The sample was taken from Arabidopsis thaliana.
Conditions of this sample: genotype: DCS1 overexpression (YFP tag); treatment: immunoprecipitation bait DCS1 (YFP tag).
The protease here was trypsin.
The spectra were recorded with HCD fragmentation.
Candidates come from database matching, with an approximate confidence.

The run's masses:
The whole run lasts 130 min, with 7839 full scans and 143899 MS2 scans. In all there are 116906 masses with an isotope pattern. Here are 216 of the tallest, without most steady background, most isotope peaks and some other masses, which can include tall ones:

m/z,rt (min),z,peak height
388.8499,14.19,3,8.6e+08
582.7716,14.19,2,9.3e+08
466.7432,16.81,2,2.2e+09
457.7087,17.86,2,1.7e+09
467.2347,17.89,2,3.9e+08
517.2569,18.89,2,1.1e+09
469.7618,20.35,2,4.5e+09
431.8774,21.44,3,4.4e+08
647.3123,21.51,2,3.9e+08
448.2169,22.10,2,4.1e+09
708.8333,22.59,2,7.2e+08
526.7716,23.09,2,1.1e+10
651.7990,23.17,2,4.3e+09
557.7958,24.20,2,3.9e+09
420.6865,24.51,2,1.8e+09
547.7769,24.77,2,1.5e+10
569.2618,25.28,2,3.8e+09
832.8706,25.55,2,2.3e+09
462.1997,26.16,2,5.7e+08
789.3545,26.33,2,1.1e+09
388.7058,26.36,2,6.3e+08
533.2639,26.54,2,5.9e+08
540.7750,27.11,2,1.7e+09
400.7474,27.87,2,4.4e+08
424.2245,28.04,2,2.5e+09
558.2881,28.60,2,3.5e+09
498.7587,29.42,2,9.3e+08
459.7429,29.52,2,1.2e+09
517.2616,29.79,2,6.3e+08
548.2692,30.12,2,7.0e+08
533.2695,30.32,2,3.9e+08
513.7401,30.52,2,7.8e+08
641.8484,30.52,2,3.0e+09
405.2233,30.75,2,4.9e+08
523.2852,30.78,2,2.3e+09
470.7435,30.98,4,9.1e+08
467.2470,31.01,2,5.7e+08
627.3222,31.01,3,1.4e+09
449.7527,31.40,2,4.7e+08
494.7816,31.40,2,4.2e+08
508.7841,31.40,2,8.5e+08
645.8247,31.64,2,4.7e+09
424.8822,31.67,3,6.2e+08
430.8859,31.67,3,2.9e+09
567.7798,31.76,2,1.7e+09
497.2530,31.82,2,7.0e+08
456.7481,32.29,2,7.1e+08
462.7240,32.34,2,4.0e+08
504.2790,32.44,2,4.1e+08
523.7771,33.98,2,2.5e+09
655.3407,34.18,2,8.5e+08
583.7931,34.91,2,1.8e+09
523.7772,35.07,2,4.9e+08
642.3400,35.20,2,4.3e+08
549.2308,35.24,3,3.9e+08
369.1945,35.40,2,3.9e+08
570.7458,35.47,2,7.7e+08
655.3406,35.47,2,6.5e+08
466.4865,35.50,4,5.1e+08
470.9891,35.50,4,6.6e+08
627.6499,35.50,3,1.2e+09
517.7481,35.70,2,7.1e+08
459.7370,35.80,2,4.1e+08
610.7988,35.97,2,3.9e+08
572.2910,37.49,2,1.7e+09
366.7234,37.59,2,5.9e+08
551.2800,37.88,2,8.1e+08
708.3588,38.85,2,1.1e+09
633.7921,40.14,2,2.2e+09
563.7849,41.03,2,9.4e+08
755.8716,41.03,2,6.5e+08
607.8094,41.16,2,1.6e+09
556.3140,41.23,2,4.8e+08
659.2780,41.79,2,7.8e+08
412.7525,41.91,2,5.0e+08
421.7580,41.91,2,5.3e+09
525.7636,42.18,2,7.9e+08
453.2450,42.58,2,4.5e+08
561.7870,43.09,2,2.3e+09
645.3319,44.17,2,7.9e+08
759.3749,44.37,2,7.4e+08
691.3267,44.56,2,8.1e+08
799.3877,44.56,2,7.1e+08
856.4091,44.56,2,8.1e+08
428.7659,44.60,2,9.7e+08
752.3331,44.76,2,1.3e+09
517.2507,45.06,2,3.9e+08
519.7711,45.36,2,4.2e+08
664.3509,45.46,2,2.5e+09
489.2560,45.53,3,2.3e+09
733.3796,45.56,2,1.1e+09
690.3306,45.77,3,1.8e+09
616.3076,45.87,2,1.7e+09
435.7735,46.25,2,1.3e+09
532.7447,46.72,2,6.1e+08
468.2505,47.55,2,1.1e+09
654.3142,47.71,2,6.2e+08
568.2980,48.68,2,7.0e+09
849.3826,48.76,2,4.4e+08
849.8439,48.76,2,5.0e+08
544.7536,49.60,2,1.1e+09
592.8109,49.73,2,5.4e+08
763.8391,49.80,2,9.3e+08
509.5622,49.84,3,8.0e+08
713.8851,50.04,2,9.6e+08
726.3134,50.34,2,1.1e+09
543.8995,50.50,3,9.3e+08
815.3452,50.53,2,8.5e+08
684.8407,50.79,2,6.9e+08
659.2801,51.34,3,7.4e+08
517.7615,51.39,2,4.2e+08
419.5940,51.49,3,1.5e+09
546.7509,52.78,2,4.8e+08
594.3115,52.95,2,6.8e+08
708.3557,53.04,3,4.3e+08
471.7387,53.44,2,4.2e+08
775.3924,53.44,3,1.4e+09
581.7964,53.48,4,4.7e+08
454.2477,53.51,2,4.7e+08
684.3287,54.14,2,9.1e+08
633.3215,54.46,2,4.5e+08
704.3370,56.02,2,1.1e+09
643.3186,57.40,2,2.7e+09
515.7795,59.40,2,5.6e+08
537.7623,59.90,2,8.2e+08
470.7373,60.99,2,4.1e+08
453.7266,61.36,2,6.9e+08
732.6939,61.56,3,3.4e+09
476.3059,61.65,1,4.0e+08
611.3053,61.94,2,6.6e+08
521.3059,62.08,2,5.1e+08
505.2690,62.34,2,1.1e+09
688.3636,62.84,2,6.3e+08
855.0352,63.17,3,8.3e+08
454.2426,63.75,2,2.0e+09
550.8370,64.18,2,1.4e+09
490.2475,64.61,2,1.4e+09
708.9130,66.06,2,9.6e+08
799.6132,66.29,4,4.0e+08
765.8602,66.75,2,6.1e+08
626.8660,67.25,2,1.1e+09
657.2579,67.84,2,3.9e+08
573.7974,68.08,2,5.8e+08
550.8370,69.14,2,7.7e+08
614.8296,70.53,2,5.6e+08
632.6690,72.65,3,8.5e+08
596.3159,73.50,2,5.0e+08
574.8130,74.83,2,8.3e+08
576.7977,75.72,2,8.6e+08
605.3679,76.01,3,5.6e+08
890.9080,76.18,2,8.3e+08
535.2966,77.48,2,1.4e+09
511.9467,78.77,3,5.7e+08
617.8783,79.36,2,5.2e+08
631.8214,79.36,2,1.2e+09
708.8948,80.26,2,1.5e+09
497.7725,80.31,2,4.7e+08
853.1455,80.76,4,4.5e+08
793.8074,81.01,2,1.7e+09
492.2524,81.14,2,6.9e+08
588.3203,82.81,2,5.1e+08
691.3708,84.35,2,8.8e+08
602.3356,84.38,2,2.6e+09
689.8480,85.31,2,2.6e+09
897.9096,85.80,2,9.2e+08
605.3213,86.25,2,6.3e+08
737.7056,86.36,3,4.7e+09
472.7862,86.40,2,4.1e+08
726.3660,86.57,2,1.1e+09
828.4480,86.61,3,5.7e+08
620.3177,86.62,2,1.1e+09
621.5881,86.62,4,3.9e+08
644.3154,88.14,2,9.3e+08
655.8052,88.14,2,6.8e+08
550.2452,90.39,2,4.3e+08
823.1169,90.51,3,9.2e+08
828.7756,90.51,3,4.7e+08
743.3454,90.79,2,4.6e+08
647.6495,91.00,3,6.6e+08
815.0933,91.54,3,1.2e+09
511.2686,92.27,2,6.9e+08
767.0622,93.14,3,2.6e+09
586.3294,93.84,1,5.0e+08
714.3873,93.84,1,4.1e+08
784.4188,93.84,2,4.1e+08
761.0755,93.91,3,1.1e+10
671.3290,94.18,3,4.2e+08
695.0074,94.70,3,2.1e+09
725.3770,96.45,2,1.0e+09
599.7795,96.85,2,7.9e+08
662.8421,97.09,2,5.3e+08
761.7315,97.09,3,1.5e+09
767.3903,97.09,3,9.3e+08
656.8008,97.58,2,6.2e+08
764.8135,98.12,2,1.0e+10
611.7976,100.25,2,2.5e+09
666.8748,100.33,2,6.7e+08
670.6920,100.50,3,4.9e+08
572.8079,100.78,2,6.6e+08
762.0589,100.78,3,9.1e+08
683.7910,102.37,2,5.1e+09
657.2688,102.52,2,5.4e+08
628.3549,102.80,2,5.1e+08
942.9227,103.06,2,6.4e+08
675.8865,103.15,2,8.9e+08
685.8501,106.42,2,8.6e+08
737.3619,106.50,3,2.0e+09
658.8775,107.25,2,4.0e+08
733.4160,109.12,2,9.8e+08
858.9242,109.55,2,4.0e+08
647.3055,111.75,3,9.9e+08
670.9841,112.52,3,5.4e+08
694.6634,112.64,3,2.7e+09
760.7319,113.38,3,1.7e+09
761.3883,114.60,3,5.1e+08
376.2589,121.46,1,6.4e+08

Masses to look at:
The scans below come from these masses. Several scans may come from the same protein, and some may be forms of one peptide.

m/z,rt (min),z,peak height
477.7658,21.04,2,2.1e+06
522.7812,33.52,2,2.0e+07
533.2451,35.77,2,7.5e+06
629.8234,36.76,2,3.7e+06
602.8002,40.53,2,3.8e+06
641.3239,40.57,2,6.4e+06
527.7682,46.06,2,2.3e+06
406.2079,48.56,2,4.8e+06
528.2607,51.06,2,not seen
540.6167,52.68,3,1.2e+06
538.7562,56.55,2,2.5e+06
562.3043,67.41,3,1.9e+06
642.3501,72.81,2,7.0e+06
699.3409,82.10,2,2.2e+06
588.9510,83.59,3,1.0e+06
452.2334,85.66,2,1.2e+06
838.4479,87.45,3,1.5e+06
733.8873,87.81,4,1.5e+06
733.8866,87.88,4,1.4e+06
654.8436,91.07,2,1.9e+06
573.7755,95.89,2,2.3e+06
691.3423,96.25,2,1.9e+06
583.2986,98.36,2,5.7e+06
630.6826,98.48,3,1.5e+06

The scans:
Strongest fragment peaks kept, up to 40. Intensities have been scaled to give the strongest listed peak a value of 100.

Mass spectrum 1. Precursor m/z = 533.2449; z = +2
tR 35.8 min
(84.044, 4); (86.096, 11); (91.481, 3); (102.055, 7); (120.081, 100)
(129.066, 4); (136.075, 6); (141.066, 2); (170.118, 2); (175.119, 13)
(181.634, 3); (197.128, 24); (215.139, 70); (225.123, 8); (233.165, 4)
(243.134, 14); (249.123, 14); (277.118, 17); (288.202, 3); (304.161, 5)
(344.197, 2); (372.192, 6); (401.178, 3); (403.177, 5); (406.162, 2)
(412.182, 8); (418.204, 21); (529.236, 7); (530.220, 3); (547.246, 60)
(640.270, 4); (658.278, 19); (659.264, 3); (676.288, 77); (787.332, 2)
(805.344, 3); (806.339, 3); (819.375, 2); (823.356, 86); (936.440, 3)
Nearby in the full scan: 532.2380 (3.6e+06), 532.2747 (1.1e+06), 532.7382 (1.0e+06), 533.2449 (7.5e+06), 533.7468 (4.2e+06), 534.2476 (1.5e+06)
Match: ELFEENER [99%]
Peak assignments: imm E-H2O (84.044), imm L/I (86.096), a1 (102.055), imm F (120.081), y1 (175.119), a2 (215.139), b2-H2O (225.123), b2 (243.134), internal-FE-CO (249.123), internal-FE (277.118), y2 (304.161), b3-H2O (372.192), y3-NH3 (401.178), y6-H2O²⁺ (403.177), internal-FEE (406.162), y6²⁺ (412.182), y3 (418.204), y4-H2O (529.236), y4-NH3 (530.220), y4 (547.246), y5-H2O (658.278), y5-NH3 (659.264), y5 (676.288), y6-H2O (805.344), y6 (823.356), y7 (936.440)

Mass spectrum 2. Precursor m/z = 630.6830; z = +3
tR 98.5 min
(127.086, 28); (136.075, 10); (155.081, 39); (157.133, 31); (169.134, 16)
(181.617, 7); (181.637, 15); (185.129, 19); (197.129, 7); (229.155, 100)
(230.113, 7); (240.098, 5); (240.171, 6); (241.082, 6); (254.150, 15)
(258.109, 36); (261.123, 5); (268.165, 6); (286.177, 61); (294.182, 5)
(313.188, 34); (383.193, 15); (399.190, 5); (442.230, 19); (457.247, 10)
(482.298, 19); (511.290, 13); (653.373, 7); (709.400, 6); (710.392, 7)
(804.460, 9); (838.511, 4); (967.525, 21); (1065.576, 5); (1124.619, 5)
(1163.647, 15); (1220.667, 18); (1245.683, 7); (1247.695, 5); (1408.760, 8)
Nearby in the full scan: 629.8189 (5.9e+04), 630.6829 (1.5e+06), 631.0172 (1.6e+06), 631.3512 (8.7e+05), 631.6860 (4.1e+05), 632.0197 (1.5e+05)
Match: ALQEPGLDKPPVYPVGPL [90%]
Peak assignments: internal-PG-CO (127.086), imm Y (136.075), internal-PG (155.081), a2 (157.133), internal-PV-CO (169.134), b2 (185.129), internal-PV (197.129), y2 (229.155), internal-QE-CO (230.113), internal-QE-H2O (240.098), internal-PVG (254.150), internal-QE (258.109), internal-YP (261.123), y3-H2O (268.165), y3 (286.177), internal-PPV (294.182), b3 (313.188), internal-PGLD (383.193), b4 (442.230), internal-PPVY (457.247), y5 (482.298), internal-PGLDK (511.290), y11-H2O (1163.647), b12 (1245.683), b13 (1408.760)

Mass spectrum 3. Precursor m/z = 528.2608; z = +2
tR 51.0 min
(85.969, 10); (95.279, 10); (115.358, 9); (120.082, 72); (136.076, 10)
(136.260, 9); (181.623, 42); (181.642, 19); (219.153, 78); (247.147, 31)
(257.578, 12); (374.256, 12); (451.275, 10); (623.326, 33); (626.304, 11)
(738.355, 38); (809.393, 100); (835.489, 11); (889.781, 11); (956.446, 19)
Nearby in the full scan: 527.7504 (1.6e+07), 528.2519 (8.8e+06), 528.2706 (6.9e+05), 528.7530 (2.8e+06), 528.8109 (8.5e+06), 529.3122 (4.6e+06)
Match: VFAN(+0.98)GDIYR [99%]
Peak assignments: imm F (120.082), imm Y (136.076), a2 (219.153), b2 (247.147), y3 (451.275), y5 (623.326), y6 (738.355), y7 (809.393)

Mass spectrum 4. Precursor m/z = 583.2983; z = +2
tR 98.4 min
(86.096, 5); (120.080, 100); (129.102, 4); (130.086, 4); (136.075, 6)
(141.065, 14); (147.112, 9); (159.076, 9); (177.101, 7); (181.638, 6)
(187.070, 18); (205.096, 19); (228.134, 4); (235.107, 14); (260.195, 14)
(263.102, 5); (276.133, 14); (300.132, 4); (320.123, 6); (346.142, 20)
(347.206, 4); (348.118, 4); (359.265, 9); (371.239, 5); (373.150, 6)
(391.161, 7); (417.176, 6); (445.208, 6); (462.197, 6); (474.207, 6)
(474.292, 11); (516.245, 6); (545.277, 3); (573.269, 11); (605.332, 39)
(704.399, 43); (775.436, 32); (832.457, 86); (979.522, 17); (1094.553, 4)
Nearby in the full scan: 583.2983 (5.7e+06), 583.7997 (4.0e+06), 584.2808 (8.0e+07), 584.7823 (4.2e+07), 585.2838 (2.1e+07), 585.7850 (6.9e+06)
Match: ADFGAVMDVLK [99%]
Peak assignments: imm L/I (86.096), imm F (120.080), y1-H2O (129.102), y1-NH3 (130.086), y1 (147.112), a2 (159.076), internal-FG-CO (177.101), b2 (187.070), internal-FG (205.096), internal-GAV (228.134), internal-DF-CO (235.107), y2 (260.195), internal-DF (263.102), internal-FGA (276.133), internal-DFG (320.123), internal-VMD (346.142), y3 (359.265), b4-H2O (373.150), b4 (391.161), internal-AVMD (417.176), internal-VMDV (445.208), b5 (462.197), y4 (474.292), y5 (605.332), y6 (704.399), y7 (775.436), y8 (832.457), y9 (979.522), y10 (1094.553)

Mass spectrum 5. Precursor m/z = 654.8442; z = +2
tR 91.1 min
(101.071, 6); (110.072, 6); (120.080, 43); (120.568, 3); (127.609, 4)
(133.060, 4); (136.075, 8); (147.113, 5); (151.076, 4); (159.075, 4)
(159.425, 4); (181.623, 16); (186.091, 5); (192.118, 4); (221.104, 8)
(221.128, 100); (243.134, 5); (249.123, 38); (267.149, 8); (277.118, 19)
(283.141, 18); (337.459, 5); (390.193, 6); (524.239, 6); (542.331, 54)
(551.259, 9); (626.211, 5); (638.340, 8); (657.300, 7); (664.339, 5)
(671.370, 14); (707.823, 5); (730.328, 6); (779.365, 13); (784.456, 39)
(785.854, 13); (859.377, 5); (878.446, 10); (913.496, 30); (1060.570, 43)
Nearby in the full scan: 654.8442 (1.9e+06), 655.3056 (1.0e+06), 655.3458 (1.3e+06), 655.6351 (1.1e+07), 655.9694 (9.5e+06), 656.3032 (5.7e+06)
Match: TFFELEPNAIK [99%]
Peak assignments: imm F (120.080), y1 (147.113), a2 (221.128), internal-EL (243.134), b2 (249.123), internal-FE (277.118), internal-PNA (283.141), y5 (542.331), y6 (671.370), y7 (784.456), y8 (913.496), y9 (1060.570)

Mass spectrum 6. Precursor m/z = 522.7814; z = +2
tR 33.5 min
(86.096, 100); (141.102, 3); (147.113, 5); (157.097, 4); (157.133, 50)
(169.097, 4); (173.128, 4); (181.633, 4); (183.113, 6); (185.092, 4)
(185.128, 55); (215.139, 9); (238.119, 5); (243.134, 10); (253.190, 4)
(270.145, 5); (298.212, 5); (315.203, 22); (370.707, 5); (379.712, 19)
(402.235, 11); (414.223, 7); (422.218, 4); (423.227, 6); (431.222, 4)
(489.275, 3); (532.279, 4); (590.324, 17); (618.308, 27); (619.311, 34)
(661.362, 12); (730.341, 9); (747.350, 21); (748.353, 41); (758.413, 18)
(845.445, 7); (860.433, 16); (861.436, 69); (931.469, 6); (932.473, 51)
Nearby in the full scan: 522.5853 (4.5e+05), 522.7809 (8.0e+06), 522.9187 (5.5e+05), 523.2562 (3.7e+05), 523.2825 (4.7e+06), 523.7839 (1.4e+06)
Match: IALESESPAK [99%]
Peak assignments: imm L/I (86.096), internal-PA-CO (141.102), y1 (147.113), internal-SP-CO (157.097), a2 (157.133), internal-PA (169.097), internal-SP (185.092), b2 (185.128), internal-LE-CO (215.139), internal-LE (243.134), b3 (298.212), y3 (315.203), y4 (402.235), y6 (618.308), y7 (747.350), y8 (860.433), y9 (931.469)

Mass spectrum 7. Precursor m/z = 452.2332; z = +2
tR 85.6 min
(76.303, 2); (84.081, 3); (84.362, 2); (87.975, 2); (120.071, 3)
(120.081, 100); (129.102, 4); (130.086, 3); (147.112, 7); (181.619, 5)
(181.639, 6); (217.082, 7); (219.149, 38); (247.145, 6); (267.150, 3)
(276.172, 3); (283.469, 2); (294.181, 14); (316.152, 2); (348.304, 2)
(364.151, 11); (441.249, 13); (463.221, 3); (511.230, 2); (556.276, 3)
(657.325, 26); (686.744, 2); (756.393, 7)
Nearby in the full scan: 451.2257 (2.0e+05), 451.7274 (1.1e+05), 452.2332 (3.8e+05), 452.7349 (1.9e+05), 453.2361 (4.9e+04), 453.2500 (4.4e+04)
Match: FVTDFFK [99%]
Peak assignments: imm K-NH3 (84.081), imm F (120.081), y1-H2O (129.102), y1-NH3 (130.086), y1 (147.112), internal-TD (217.082), a2 (219.149), b2 (247.145), y2-H2O (276.172), y2 (294.181), internal-VTD (316.152), internal-TDF (364.151), y3 (441.249), b4 (463.221), y4 (556.276), y5 (657.325), y6 (756.393)

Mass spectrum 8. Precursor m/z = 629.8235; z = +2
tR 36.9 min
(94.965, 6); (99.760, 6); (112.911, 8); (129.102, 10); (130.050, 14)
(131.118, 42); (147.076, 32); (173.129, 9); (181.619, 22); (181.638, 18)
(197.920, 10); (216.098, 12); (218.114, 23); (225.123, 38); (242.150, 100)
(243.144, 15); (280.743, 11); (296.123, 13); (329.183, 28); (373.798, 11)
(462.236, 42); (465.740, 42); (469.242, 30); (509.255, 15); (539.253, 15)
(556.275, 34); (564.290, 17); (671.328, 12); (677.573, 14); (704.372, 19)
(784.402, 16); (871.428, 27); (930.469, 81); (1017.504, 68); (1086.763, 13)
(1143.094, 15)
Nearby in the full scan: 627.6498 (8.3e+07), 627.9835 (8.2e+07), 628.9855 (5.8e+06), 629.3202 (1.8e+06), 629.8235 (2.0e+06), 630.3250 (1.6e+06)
Match: LQSPENKPFAQ [99%]
Peak assignments: y1-NH3 (130.050), y1 (147.076), internal-QS (216.098), y2 (218.114), b2-NH3 (225.123), b2 (242.150), internal-NK (243.144), b3 (329.183), y4 (462.236), y8²⁺ (465.740), internal-PENK (469.242), y9²⁺ (509.255), y6 (704.372), y8 (930.469), y9 (1017.504)

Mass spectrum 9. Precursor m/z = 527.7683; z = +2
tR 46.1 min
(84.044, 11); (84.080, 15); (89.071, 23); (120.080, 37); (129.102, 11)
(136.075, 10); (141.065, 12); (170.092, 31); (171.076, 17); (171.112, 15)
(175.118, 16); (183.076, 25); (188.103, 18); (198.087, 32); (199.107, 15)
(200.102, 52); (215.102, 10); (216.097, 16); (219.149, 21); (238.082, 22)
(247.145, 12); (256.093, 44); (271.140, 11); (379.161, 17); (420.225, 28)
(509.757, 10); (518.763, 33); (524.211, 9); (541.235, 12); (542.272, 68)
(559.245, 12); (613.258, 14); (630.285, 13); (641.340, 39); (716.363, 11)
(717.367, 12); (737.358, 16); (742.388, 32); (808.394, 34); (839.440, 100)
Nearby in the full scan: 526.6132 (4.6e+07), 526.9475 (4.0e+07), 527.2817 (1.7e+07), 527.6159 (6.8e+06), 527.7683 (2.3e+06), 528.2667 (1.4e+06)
Compared with scan 3, this peptide measures about 0.99 Da lighter. The peaks in common include that scan's b2. Moved by the same mass: scan 3's y6 to 737.358, y7 to 808.394.
Match: VFANGDIYR [98%]
Peak assignments: imm F (120.080), imm Y (136.075), y1 (175.118), a2 (219.149), b2 (247.145), p-H2O²⁺ (518.763), y6 (737.358), y7 (808.394)

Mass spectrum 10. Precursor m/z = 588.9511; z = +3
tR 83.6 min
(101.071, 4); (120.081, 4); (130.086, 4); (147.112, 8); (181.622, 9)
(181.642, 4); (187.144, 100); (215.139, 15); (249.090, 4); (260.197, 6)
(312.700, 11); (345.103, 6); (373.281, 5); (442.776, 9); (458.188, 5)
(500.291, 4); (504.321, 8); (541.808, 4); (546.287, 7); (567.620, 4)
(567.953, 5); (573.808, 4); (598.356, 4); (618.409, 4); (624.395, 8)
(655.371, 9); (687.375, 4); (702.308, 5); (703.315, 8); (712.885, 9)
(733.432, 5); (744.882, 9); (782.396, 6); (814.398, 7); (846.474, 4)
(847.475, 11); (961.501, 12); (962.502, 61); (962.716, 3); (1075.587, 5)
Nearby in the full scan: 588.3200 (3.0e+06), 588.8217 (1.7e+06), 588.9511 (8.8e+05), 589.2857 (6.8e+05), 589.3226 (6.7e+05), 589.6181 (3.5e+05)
Match: M(+15.99)EDNLM(+15.99)DFLPPVRR [90%]
Peak assignments: imm F (120.081), a2 (249.090), y5²⁺ (312.700), y7²⁺ (442.776), y8²⁺ (500.291), y9-CH4SO²⁺ (541.808), p-CH4SO³⁺ (567.620), p-CH4SO³⁺ 13C (567.953), y9²⁺ (573.808), y5 (624.395), y11-CH4SO²⁺ (655.371), y11²⁺ (687.375), y12-CH4SO²⁺ (712.885), y12²⁺ (744.882)

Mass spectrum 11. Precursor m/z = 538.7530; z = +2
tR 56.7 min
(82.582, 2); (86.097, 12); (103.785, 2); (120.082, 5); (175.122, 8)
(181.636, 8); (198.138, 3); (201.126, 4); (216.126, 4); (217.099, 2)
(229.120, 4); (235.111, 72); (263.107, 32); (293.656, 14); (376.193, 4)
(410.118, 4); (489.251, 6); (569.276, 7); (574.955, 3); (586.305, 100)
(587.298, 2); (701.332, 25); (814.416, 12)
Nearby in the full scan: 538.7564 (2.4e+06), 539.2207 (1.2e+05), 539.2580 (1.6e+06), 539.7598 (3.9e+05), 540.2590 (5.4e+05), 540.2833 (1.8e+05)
Match: DFLDPAQDR [99%]
Peak assignments: imm L/I (86.097), imm F (120.082), y1 (175.122), internal-LD-CO (201.126), internal-LD (229.120), a2 (235.111), b2 (263.107), y5²⁺ (293.656), b3 (376.193), y4 (489.251), y5-NH3 (569.276), y5 (586.305), y6 (701.332), y7 (814.416)

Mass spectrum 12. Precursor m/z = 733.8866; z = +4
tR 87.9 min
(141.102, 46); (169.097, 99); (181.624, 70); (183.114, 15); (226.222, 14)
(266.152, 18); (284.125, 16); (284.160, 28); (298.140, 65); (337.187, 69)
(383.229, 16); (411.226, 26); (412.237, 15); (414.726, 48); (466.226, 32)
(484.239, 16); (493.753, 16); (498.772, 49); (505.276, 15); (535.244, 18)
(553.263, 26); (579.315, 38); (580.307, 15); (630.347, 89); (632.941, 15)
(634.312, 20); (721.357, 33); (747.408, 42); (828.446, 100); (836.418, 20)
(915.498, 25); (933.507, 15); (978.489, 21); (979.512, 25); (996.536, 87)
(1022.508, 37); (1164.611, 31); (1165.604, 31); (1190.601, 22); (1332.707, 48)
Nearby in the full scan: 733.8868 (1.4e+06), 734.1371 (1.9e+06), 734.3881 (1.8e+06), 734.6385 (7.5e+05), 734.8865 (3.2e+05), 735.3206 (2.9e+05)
Match: VTTPAPADTPAPAPAEIPAPAPAPTPADVTK [60%]; or anything else [40%]
Peak assignments: internal-PA-CO (141.102), internal-PA (169.097), b2-H2O (183.114), internal-PAP (266.152), internal-PAD (284.125), b3-H2O (284.160), internal-PAE (298.140), internal-PAPA (337.187), internal-PAEI (411.226), y8²⁺ (414.726), internal-PAPAE (466.226), internal-PADVT (484.239), y10²⁺ (498.772), internal-PAPAPA (505.276), internal-PAPADT (553.263), internal-PAPAEI (579.315), y6 (630.347), y8 (828.446), b9-H2O (836.418), y10-NH3 (979.512), y10 (996.536), b11 (1022.508), y12 (1164.611), y12 13C (1165.604), b13 (1190.601), y14 (1332.707)

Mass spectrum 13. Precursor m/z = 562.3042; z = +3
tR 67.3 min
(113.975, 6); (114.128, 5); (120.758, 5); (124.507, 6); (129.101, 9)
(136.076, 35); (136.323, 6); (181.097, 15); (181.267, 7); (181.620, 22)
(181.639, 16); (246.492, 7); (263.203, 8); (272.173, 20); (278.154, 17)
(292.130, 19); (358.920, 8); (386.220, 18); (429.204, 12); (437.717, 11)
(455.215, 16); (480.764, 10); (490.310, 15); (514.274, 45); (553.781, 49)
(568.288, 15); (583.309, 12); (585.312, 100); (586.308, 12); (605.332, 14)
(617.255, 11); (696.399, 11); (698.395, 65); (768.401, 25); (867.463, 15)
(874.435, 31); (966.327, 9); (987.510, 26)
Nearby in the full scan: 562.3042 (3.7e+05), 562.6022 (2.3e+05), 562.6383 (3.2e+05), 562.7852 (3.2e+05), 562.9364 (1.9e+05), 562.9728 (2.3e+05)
Match: YQKPLEDILAQNPR [99%]
Peak assignments: imm Y (136.076), y2 (272.173), b2 (292.130), y3 (386.220), b7-NH3²⁺ (429.204), b7²⁺ (437.717), internal-PLED (455.215), y4 (514.274), y5-NH3 (568.288), y5 (585.312), y6 (698.395), b7 (874.435), b8 (987.510)

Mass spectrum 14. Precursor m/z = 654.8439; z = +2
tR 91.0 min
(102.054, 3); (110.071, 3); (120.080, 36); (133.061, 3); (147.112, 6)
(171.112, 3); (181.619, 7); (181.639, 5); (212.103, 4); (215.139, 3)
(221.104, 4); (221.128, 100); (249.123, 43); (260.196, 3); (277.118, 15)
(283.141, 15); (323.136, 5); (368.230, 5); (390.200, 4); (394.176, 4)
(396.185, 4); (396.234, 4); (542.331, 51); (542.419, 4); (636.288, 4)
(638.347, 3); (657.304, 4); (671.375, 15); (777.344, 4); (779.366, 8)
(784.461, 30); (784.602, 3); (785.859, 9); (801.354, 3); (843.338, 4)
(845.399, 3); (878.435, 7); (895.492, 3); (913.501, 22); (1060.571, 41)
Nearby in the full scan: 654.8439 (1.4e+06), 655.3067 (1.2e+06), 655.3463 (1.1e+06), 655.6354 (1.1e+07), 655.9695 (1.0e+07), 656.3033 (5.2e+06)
Same precursor as scan 5 and at about the same time. Shared peaks include scan 5's b2, y1, y5, y6, y7, y8 and y9.
Match: TFFELEPNAIK [99%]
Peak assignments: imm E (102.054), imm F (120.080), y1 (147.112), internal-PN (212.103), a2 (221.128), b2 (249.123), y2 (260.196), internal-FE (277.118), internal-PNA (283.141), internal-FEL (390.200), b3 (396.185), y5 (542.331), y6 (671.375), y7 (784.461), y8-H2O (895.492), y8 (913.501), y9 (1060.571)

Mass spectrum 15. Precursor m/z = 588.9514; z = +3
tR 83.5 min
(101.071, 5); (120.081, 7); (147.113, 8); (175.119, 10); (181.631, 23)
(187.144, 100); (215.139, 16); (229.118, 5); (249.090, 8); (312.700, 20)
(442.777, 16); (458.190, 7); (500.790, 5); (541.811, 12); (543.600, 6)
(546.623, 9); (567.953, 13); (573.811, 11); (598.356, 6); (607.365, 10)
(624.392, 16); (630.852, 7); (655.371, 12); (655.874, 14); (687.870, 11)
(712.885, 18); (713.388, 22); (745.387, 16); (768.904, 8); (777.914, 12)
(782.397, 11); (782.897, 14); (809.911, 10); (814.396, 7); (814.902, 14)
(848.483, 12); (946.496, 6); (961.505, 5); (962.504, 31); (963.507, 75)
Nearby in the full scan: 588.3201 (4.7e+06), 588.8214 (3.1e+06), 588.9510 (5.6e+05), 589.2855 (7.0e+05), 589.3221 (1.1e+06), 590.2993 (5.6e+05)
Same precursor as scan 10 and at about the same time. The peaks in common include that scan's y5, y5²⁺, y7²⁺ and y9²⁺.
Match: M(+15.99)EDNLM(+15.99)DFLPPVRR [90%]
Peak assignments: imm F (120.081), y1 (175.119), a2 (249.090), y5²⁺ (312.700), y7²⁺ (442.777), y9-CH4SO²⁺ (541.811), y9²⁺ (573.811), y5-NH3 (607.365), y5 (624.392)

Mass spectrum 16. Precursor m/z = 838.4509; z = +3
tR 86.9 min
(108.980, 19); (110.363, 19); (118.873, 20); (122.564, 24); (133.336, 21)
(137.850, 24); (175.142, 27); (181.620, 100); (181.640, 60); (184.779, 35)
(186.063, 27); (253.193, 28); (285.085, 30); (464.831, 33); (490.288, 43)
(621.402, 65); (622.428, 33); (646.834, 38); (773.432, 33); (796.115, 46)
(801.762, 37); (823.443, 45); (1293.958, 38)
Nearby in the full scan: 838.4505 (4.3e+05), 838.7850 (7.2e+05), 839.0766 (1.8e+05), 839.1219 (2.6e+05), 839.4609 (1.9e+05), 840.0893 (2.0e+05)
Match: unknown

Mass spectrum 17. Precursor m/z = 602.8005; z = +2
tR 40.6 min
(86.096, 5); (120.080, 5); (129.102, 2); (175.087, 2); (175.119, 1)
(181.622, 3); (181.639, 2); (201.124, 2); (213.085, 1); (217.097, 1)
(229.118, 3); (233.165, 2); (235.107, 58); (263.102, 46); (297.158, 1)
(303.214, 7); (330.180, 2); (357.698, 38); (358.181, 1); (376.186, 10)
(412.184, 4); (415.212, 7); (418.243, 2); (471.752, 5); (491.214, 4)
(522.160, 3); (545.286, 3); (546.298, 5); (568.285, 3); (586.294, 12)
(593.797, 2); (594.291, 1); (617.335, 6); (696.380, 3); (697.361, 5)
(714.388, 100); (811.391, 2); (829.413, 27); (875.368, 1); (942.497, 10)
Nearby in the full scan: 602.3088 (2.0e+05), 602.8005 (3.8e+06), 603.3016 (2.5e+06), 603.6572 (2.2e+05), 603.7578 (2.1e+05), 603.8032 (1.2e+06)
Compared with scan 11, the neutral mass is about 128.10 Da heavier. Shared peaks include that scan's b2 and b3. Shifted by that mass, divided by the ion's charge: that scan's y1 to 303.214 (y2 here), y4 to 617.335 (y5 here), y5 to 714.388 (y6 here), y5²⁺ to 357.698 (y6²⁺ here), y6 to 829.413 (y7 here).
Match: DFLDPAQDRK [99%]
Peak assignments: imm L/I (86.096), imm F (120.080), y1-H2O (129.102), internal-LD-CO (201.124), internal-DP (213.085), internal-LD (229.118), a2 (235.107), b2 (263.102), y2 (303.214), y6²⁺ (357.698), b3 (376.186), internal-DPAQ (412.184), y7²⁺ (415.212), y3 (418.243), y8²⁺ (471.752), b4 (491.214), y9²⁺ (545.286), y4 (546.298), internal-PAQDR (568.285), p-H2O²⁺ (593.797), p-NH3²⁺ (594.291), y5 (617.335), y6-H2O (696.380), y6-NH3 (697.361), y6 (714.388), y7 (829.413), y8 (942.497)

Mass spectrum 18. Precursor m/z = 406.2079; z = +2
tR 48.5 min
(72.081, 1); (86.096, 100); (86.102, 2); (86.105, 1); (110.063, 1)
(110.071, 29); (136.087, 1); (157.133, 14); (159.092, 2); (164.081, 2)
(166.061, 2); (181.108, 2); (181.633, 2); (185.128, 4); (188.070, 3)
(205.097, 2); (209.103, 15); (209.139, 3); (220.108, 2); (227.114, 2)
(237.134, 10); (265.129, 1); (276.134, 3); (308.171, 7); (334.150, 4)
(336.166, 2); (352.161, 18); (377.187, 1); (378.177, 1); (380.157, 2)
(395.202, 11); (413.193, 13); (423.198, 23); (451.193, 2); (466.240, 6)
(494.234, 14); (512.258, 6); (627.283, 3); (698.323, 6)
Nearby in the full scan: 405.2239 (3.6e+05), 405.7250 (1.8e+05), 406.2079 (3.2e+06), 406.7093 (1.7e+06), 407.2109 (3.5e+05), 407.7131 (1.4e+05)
Match: IADVHAW [95%]
Peak assignments: imm V (72.081), imm L/I (86.096), imm H (110.071), a2 (157.133), imm W (159.092), internal-HA-CO (181.108), b2 (185.128), y1 (205.097), internal-HA (209.103), internal-VH-CO (209.139), internal-VH (237.134), y2 (276.134), internal-VHA (308.171), internal-DVH (352.161), y3 (413.193), internal-ADVH (423.198), y4 (512.258), y5 (627.283), y6 (698.323)

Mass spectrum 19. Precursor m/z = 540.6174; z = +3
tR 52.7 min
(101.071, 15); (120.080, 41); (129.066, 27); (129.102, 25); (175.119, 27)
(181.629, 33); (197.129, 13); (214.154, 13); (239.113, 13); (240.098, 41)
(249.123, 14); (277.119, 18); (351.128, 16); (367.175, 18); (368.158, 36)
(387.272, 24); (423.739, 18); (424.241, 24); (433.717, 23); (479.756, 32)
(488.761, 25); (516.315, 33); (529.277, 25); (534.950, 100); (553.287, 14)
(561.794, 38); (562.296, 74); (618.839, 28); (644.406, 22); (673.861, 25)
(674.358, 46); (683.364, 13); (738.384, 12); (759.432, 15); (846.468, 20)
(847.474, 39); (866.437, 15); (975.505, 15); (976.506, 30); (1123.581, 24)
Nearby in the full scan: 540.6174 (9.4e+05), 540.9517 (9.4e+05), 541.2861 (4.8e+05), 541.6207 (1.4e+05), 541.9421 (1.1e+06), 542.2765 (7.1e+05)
Match: QQQIFESDKELVR [99%]
Peak assignments: a1 (101.071), imm F (120.080), y1 (175.119), b2-H2O (239.113), b2-NH3 (240.098), internal-FE-CO (249.123), internal-FE (277.119), b3-H2O (367.175), b3-NH3 (368.158), y3 (387.272), y7²⁺ (423.739), y4 (516.315), y9-NH3²⁺ (553.287), y9²⁺ (561.794), y5 (644.406), y6 (759.432), y7 (846.468), y8 (975.505)

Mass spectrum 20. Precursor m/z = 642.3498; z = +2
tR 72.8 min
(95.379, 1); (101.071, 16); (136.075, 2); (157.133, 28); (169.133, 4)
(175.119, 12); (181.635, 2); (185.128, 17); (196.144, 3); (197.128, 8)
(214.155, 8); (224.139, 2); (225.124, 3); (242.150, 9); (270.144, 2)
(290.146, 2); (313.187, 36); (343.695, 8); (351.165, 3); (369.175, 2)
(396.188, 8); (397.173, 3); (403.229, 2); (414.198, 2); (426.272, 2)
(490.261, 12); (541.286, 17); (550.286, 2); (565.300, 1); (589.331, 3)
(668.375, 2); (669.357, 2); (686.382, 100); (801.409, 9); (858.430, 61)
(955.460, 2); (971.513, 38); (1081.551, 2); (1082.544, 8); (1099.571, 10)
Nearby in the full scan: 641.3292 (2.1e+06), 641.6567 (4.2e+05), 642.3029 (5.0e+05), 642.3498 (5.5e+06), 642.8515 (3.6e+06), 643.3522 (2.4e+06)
Match: AIQIGDPVSIDR [99%]
Peak assignments: imm Q (101.071), a2 (157.133), internal-PV-CO (169.133), y1 (175.119), b2 (185.128), internal-PV (197.128), internal-IQ-CO (214.155), internal-IQ (242.150), y2 (290.146), b3 (313.187), y6²⁺ (343.695), internal-GDPV (369.175), y3 (403.229), internal-QIGD (414.198), b4 (426.272), y4 (490.261), y10-H2O²⁺ (541.286), y10²⁺ (550.286), y5 (589.331), y6-H2O (668.375), y6-NH3 (669.357), y6 (686.382), y7 (801.409), y8 (858.430), y9 (971.513), y10-NH3 (1082.544), y10 (1099.571)

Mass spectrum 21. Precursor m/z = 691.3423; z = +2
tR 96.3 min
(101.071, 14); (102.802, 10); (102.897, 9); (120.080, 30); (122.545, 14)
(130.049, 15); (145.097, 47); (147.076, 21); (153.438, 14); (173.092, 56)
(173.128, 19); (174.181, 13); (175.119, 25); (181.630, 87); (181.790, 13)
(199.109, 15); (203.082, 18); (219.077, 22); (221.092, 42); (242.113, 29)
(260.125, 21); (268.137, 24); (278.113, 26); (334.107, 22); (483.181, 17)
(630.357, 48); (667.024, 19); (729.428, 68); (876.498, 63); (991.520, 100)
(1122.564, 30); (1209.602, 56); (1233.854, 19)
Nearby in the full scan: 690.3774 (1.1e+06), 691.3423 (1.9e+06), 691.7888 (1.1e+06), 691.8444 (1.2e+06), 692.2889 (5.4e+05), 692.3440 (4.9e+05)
Match: TASMDFVNELVR [99%]
Peak assignments: imm F (120.080), a2 (145.097), b2 (173.092), y1 (175.119), b3-H2O (242.113), b3 (260.125), internal-SMD (334.107), y5 (630.357), y6 (729.428), y7 (876.498), y8 (991.520), y9 (1122.564), y10 (1209.602)

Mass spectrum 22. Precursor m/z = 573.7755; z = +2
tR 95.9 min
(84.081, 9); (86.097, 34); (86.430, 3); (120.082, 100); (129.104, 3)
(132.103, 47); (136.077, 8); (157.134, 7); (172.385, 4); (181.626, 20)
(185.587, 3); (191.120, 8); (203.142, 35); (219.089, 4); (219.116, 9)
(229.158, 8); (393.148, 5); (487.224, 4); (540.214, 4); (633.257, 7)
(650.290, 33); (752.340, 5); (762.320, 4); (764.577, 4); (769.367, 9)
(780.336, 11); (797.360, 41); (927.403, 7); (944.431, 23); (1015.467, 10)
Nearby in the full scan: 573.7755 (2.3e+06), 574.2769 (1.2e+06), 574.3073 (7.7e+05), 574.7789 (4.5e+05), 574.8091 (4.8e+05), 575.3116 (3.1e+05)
Match: KEDNYFFAL [99%]
Peak assignments: imm K-NH3 (84.081), imm L/I (86.097), imm F (120.082), y1 (132.103), imm Y (136.077), internal-FA-CO (191.120), y2 (203.142), internal-FA (219.116), internal-DNY (393.148), b4 (487.224), internal-DNYF (540.214), b5-NH3 (633.257), b5 (650.290), a6 (769.367), b6-NH3 (780.336), b6 (797.360), b7-NH3 (927.403), b7 (944.431), b8 (1015.467)

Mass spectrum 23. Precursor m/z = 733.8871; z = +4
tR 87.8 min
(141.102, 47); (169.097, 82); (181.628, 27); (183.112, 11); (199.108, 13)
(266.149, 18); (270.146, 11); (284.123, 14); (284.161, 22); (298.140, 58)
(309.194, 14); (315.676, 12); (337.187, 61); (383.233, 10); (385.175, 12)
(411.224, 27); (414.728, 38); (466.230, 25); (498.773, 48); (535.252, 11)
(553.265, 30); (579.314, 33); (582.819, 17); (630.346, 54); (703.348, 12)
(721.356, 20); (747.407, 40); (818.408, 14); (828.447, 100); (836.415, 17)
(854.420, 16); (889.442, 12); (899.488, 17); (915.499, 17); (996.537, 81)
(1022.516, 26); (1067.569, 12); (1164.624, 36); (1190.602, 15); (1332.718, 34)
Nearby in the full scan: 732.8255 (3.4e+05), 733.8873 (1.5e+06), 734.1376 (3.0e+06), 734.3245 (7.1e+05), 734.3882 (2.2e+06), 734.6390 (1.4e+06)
Match: VTTPAPADTPAPAPAEIPAPAPAPTPADVTK [90%]
Peak assignments: internal-PA-CO (141.102), internal-PA (169.097), b2-H2O (183.112), internal-TP (199.108), internal-PAP (266.149), internal-TPA (270.146), internal-PAD (284.123), b3-H2O (284.161), internal-PAE (298.140), y6²⁺ (315.676), internal-PAPA (337.187), internal-PADT (385.175), internal-PAEI (411.224), y8²⁺ (414.728), internal-PAPAE (466.230), y10²⁺ (498.773), internal-PAPADT (553.265), internal-PAPAEI (579.314), y12²⁺ (582.819), y6 (630.346), y8 (828.447), b9-H2O (836.415), b9 (854.420), y9 (899.488), y10 (996.537), b11 (1022.516), y11 (1067.569), y12 (1164.624), b13 (1190.602), y14 (1332.718)

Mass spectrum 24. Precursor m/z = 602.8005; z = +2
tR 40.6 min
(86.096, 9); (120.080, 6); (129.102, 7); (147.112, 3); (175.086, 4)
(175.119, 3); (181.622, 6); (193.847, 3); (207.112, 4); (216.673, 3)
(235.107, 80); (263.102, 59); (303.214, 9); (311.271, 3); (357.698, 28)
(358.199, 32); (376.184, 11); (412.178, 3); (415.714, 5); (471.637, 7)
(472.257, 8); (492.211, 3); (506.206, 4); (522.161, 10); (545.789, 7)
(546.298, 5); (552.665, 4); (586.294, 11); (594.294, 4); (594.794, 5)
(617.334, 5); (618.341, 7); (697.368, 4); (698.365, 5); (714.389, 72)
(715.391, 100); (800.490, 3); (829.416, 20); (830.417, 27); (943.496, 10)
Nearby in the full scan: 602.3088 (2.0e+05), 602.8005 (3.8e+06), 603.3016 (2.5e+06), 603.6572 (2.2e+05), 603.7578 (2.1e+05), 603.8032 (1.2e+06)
The same precursor as scan 17 and at about the same time. Recurring here: scan 17's b2, b3, y2, y4, y5, y6, y6²⁺ and y7.
Match: DFLDPAQDRK [99%]
Peak assignments: imm L/I (86.096), imm F (120.080), y1-H2O (129.102), y1 (147.112), a2 (235.107), b2 (263.102), y2 (303.214), y6²⁺ (357.698), b3 (376.184), y4 (546.298), y5 (617.334), y6-NH3 (697.368), y6 (714.389), y7 (829.416)

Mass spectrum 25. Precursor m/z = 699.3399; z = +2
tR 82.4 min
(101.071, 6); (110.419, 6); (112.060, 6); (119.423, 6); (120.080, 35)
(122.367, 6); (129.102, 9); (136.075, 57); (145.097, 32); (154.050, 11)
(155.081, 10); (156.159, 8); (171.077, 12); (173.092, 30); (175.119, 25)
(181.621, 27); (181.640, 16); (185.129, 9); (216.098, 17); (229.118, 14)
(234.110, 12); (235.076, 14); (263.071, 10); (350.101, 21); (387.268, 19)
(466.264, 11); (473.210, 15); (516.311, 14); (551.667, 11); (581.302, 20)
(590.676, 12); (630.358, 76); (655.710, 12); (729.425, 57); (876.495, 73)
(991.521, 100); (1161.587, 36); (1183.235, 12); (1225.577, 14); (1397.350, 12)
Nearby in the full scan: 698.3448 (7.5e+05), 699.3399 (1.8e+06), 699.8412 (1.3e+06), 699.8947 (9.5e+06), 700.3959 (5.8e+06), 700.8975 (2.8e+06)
Against scan 21, this peptide measures about 16.00 Da heavier. The peaks in common include scan 21's b2, y1, y5, y6, y7 and y8. Moved by the same mass: scan 21's y10 to 1225.577.
Match: TASM(+15.99)DFVNELVR [99%]
Peak assignments: imm F (120.080), a2 (145.097), b2-H2O (155.081), b2 (173.092), y1 (175.119), internal-SM(+15.99) (235.076), internal-M(+15.99)D (263.071), internal-SM(+15.99)D (350.101), y3 (387.268), y4 (516.311), y5 (630.358), y6 (729.425), y7 (876.495), y8 (991.521), y10-CH4SO (1161.587), y10 (1225.577)

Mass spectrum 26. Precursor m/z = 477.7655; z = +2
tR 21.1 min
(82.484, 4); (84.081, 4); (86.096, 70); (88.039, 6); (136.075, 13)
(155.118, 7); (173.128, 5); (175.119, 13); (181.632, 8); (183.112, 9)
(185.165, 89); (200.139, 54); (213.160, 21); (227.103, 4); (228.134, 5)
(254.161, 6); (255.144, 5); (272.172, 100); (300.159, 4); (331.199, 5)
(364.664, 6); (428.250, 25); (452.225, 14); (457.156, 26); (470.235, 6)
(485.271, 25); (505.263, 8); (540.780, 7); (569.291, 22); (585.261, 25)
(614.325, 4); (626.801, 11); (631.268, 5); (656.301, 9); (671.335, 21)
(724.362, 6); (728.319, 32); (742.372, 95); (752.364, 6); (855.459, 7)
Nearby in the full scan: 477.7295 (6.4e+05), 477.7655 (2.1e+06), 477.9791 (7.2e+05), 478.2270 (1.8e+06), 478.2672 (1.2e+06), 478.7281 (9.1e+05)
Match: VIAGEGPPSK [99%]
Peak assignments: imm K-NH3 (84.081), imm L/I (86.096), a2 (185.165), b2 (213.160), y3 (331.199), y4 (428.250), y5 (485.271), y7 (671.335), y8-H2O (724.362), y8 (742.372), y9 (855.459)

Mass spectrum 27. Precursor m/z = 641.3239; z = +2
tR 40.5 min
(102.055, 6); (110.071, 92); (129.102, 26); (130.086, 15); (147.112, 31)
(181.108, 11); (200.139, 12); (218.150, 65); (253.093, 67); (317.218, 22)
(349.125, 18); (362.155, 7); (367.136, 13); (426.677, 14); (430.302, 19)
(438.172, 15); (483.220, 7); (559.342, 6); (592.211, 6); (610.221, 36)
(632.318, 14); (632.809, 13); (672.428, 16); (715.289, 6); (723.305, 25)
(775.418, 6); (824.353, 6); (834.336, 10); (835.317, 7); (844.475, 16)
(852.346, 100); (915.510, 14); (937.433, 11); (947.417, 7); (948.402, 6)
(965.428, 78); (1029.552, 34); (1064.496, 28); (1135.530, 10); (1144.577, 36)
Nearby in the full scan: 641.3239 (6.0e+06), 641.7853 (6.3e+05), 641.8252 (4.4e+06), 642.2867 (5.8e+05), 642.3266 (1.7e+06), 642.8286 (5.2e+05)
Match: HDNAGDLELVAK [99%]
Peak assignments: imm E (102.055), imm H (110.071), y1-H2O (129.102), y1-NH3 (130.086), y1 (147.112), y2-H2O (200.139), y2 (218.150), b2 (253.093), y3 (317.218), b3-H2O (349.125), b7²⁺ (362.155), b3 (367.136), b8²⁺ (426.677), y4 (430.302), b4 (438.172), b9²⁺ (483.220), y5 (559.342), b6-H2O (592.211), b6 (610.221), p-H2O²⁺ (632.318), p-NH3²⁺ (632.809), y6 (672.428), b7 (723.305), a8 (824.353), b8-H2O (834.336), b8-NH3 (835.317), y8 (844.475), b8 (852.346), y9 (915.510), a9 (937.433), b9-H2O (947.417), b9-NH3 (948.402), b9 (965.428), y10 (1029.552), b10 (1064.496), b11 (1135.530), y11 (1144.577)

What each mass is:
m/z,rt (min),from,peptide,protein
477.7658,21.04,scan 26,VIAGEGPPSK,UGT72B1
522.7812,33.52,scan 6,IALESESPAK,At3g61260
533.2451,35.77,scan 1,ELFEENER,Gb|AAD26879.1 (Q9FG63)
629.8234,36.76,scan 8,LQSPENKPFAQ,SAD2
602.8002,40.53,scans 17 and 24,DFLDPAQDRK,UGT72B1
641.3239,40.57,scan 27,HDNAGDLELVAK,Gb|AAD26879.1 (Q9FG63)
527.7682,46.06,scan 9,VFANGDIYR,OVA1
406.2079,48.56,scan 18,IADVHAW,At3g61260
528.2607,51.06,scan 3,VFAN(+0.98)GDIYR,OVA1
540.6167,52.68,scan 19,QQQIFESDKELVR,SAD2
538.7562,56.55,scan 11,DFLDPAQDR,UGT72B1
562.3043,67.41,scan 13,YQKPLEDILAQNPR,OVA1
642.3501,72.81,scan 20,AIQIGDPVSIDR,TS1 (or a close relative)
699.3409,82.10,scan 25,TASM(+15.99)DFVNELVR,SAD2
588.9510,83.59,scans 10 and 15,M(+15.99)EDNLM(+15.99)DFLPPVRR,Gb|AAD26879.1 (Q9FG63)
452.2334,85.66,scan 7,FVTDFFK,Gb|AAD26879.1 (Q9FG63)
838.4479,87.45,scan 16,no label,-
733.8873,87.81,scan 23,VTTPAPADTPAPAPAEIPAPAPAPTPADVTK,At3g61260
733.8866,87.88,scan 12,VTTPAPADTPAPAPAEIPAPAPAPTPADVTK (uncertain),"At3g61260, if the peptide is right"
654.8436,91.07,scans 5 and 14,TFFELEPNAIK,UGT72B1
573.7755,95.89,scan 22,KEDNYFFAL,OVA1
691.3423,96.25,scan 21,TASMDFVNELVR,SAD2
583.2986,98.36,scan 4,ADFGAVMDVLK,TS1
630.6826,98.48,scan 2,ALQEPGLDKPPVYPVGPL,UGT72B1

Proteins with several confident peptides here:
- Scans 1, 7, 10, 15 and 27: 4 peptides of Gb|AAD26879.1 (Q9FG63). These scans cover residues 57-68, 154-161, 202-208 and 228-241 of its 429 residues.
- Scans 2, 5, 11, 14, 17, 24 and 26: 5 peptides of UDP-glycosyltransferase 72B1 (UGT72B1, Q9M156). These scans cover residues 41-50, 181-190 and 214-242 of its 480 residues.
- Scans 3, 9, 13 and 22: 3 peptides of Methionine--tRNA ligase, chloroplastic/mitochondrial (OVA1, Q9M2T9). These scans cover residues 177-185, 222-230 and 233-246 of its 616 residues.
- Scans 4 and 20: 2 peptides of Threonine synthase 1, chloroplastic (TS1, Q9S7B5). These scans cover residues 396-407 and 506-516 of its 526 residues. 1 of the peptides could also come from a close relative.
- Scans 6, 18 and 23: 3 peptides of Uncharacterized protein At3g61260 (At3g61260, Q9M2D8). These scans cover residues 7-47 and 126-132 of its 212 residues. Scan 12 may belong here too.
- Scans 8, 19, 21 and 25: 3 peptides of Importin beta-like SAD2 (SAD2, F4IRR2). These scans cover residues 82-94, 281-291 and 392-403 of its 1040 residues.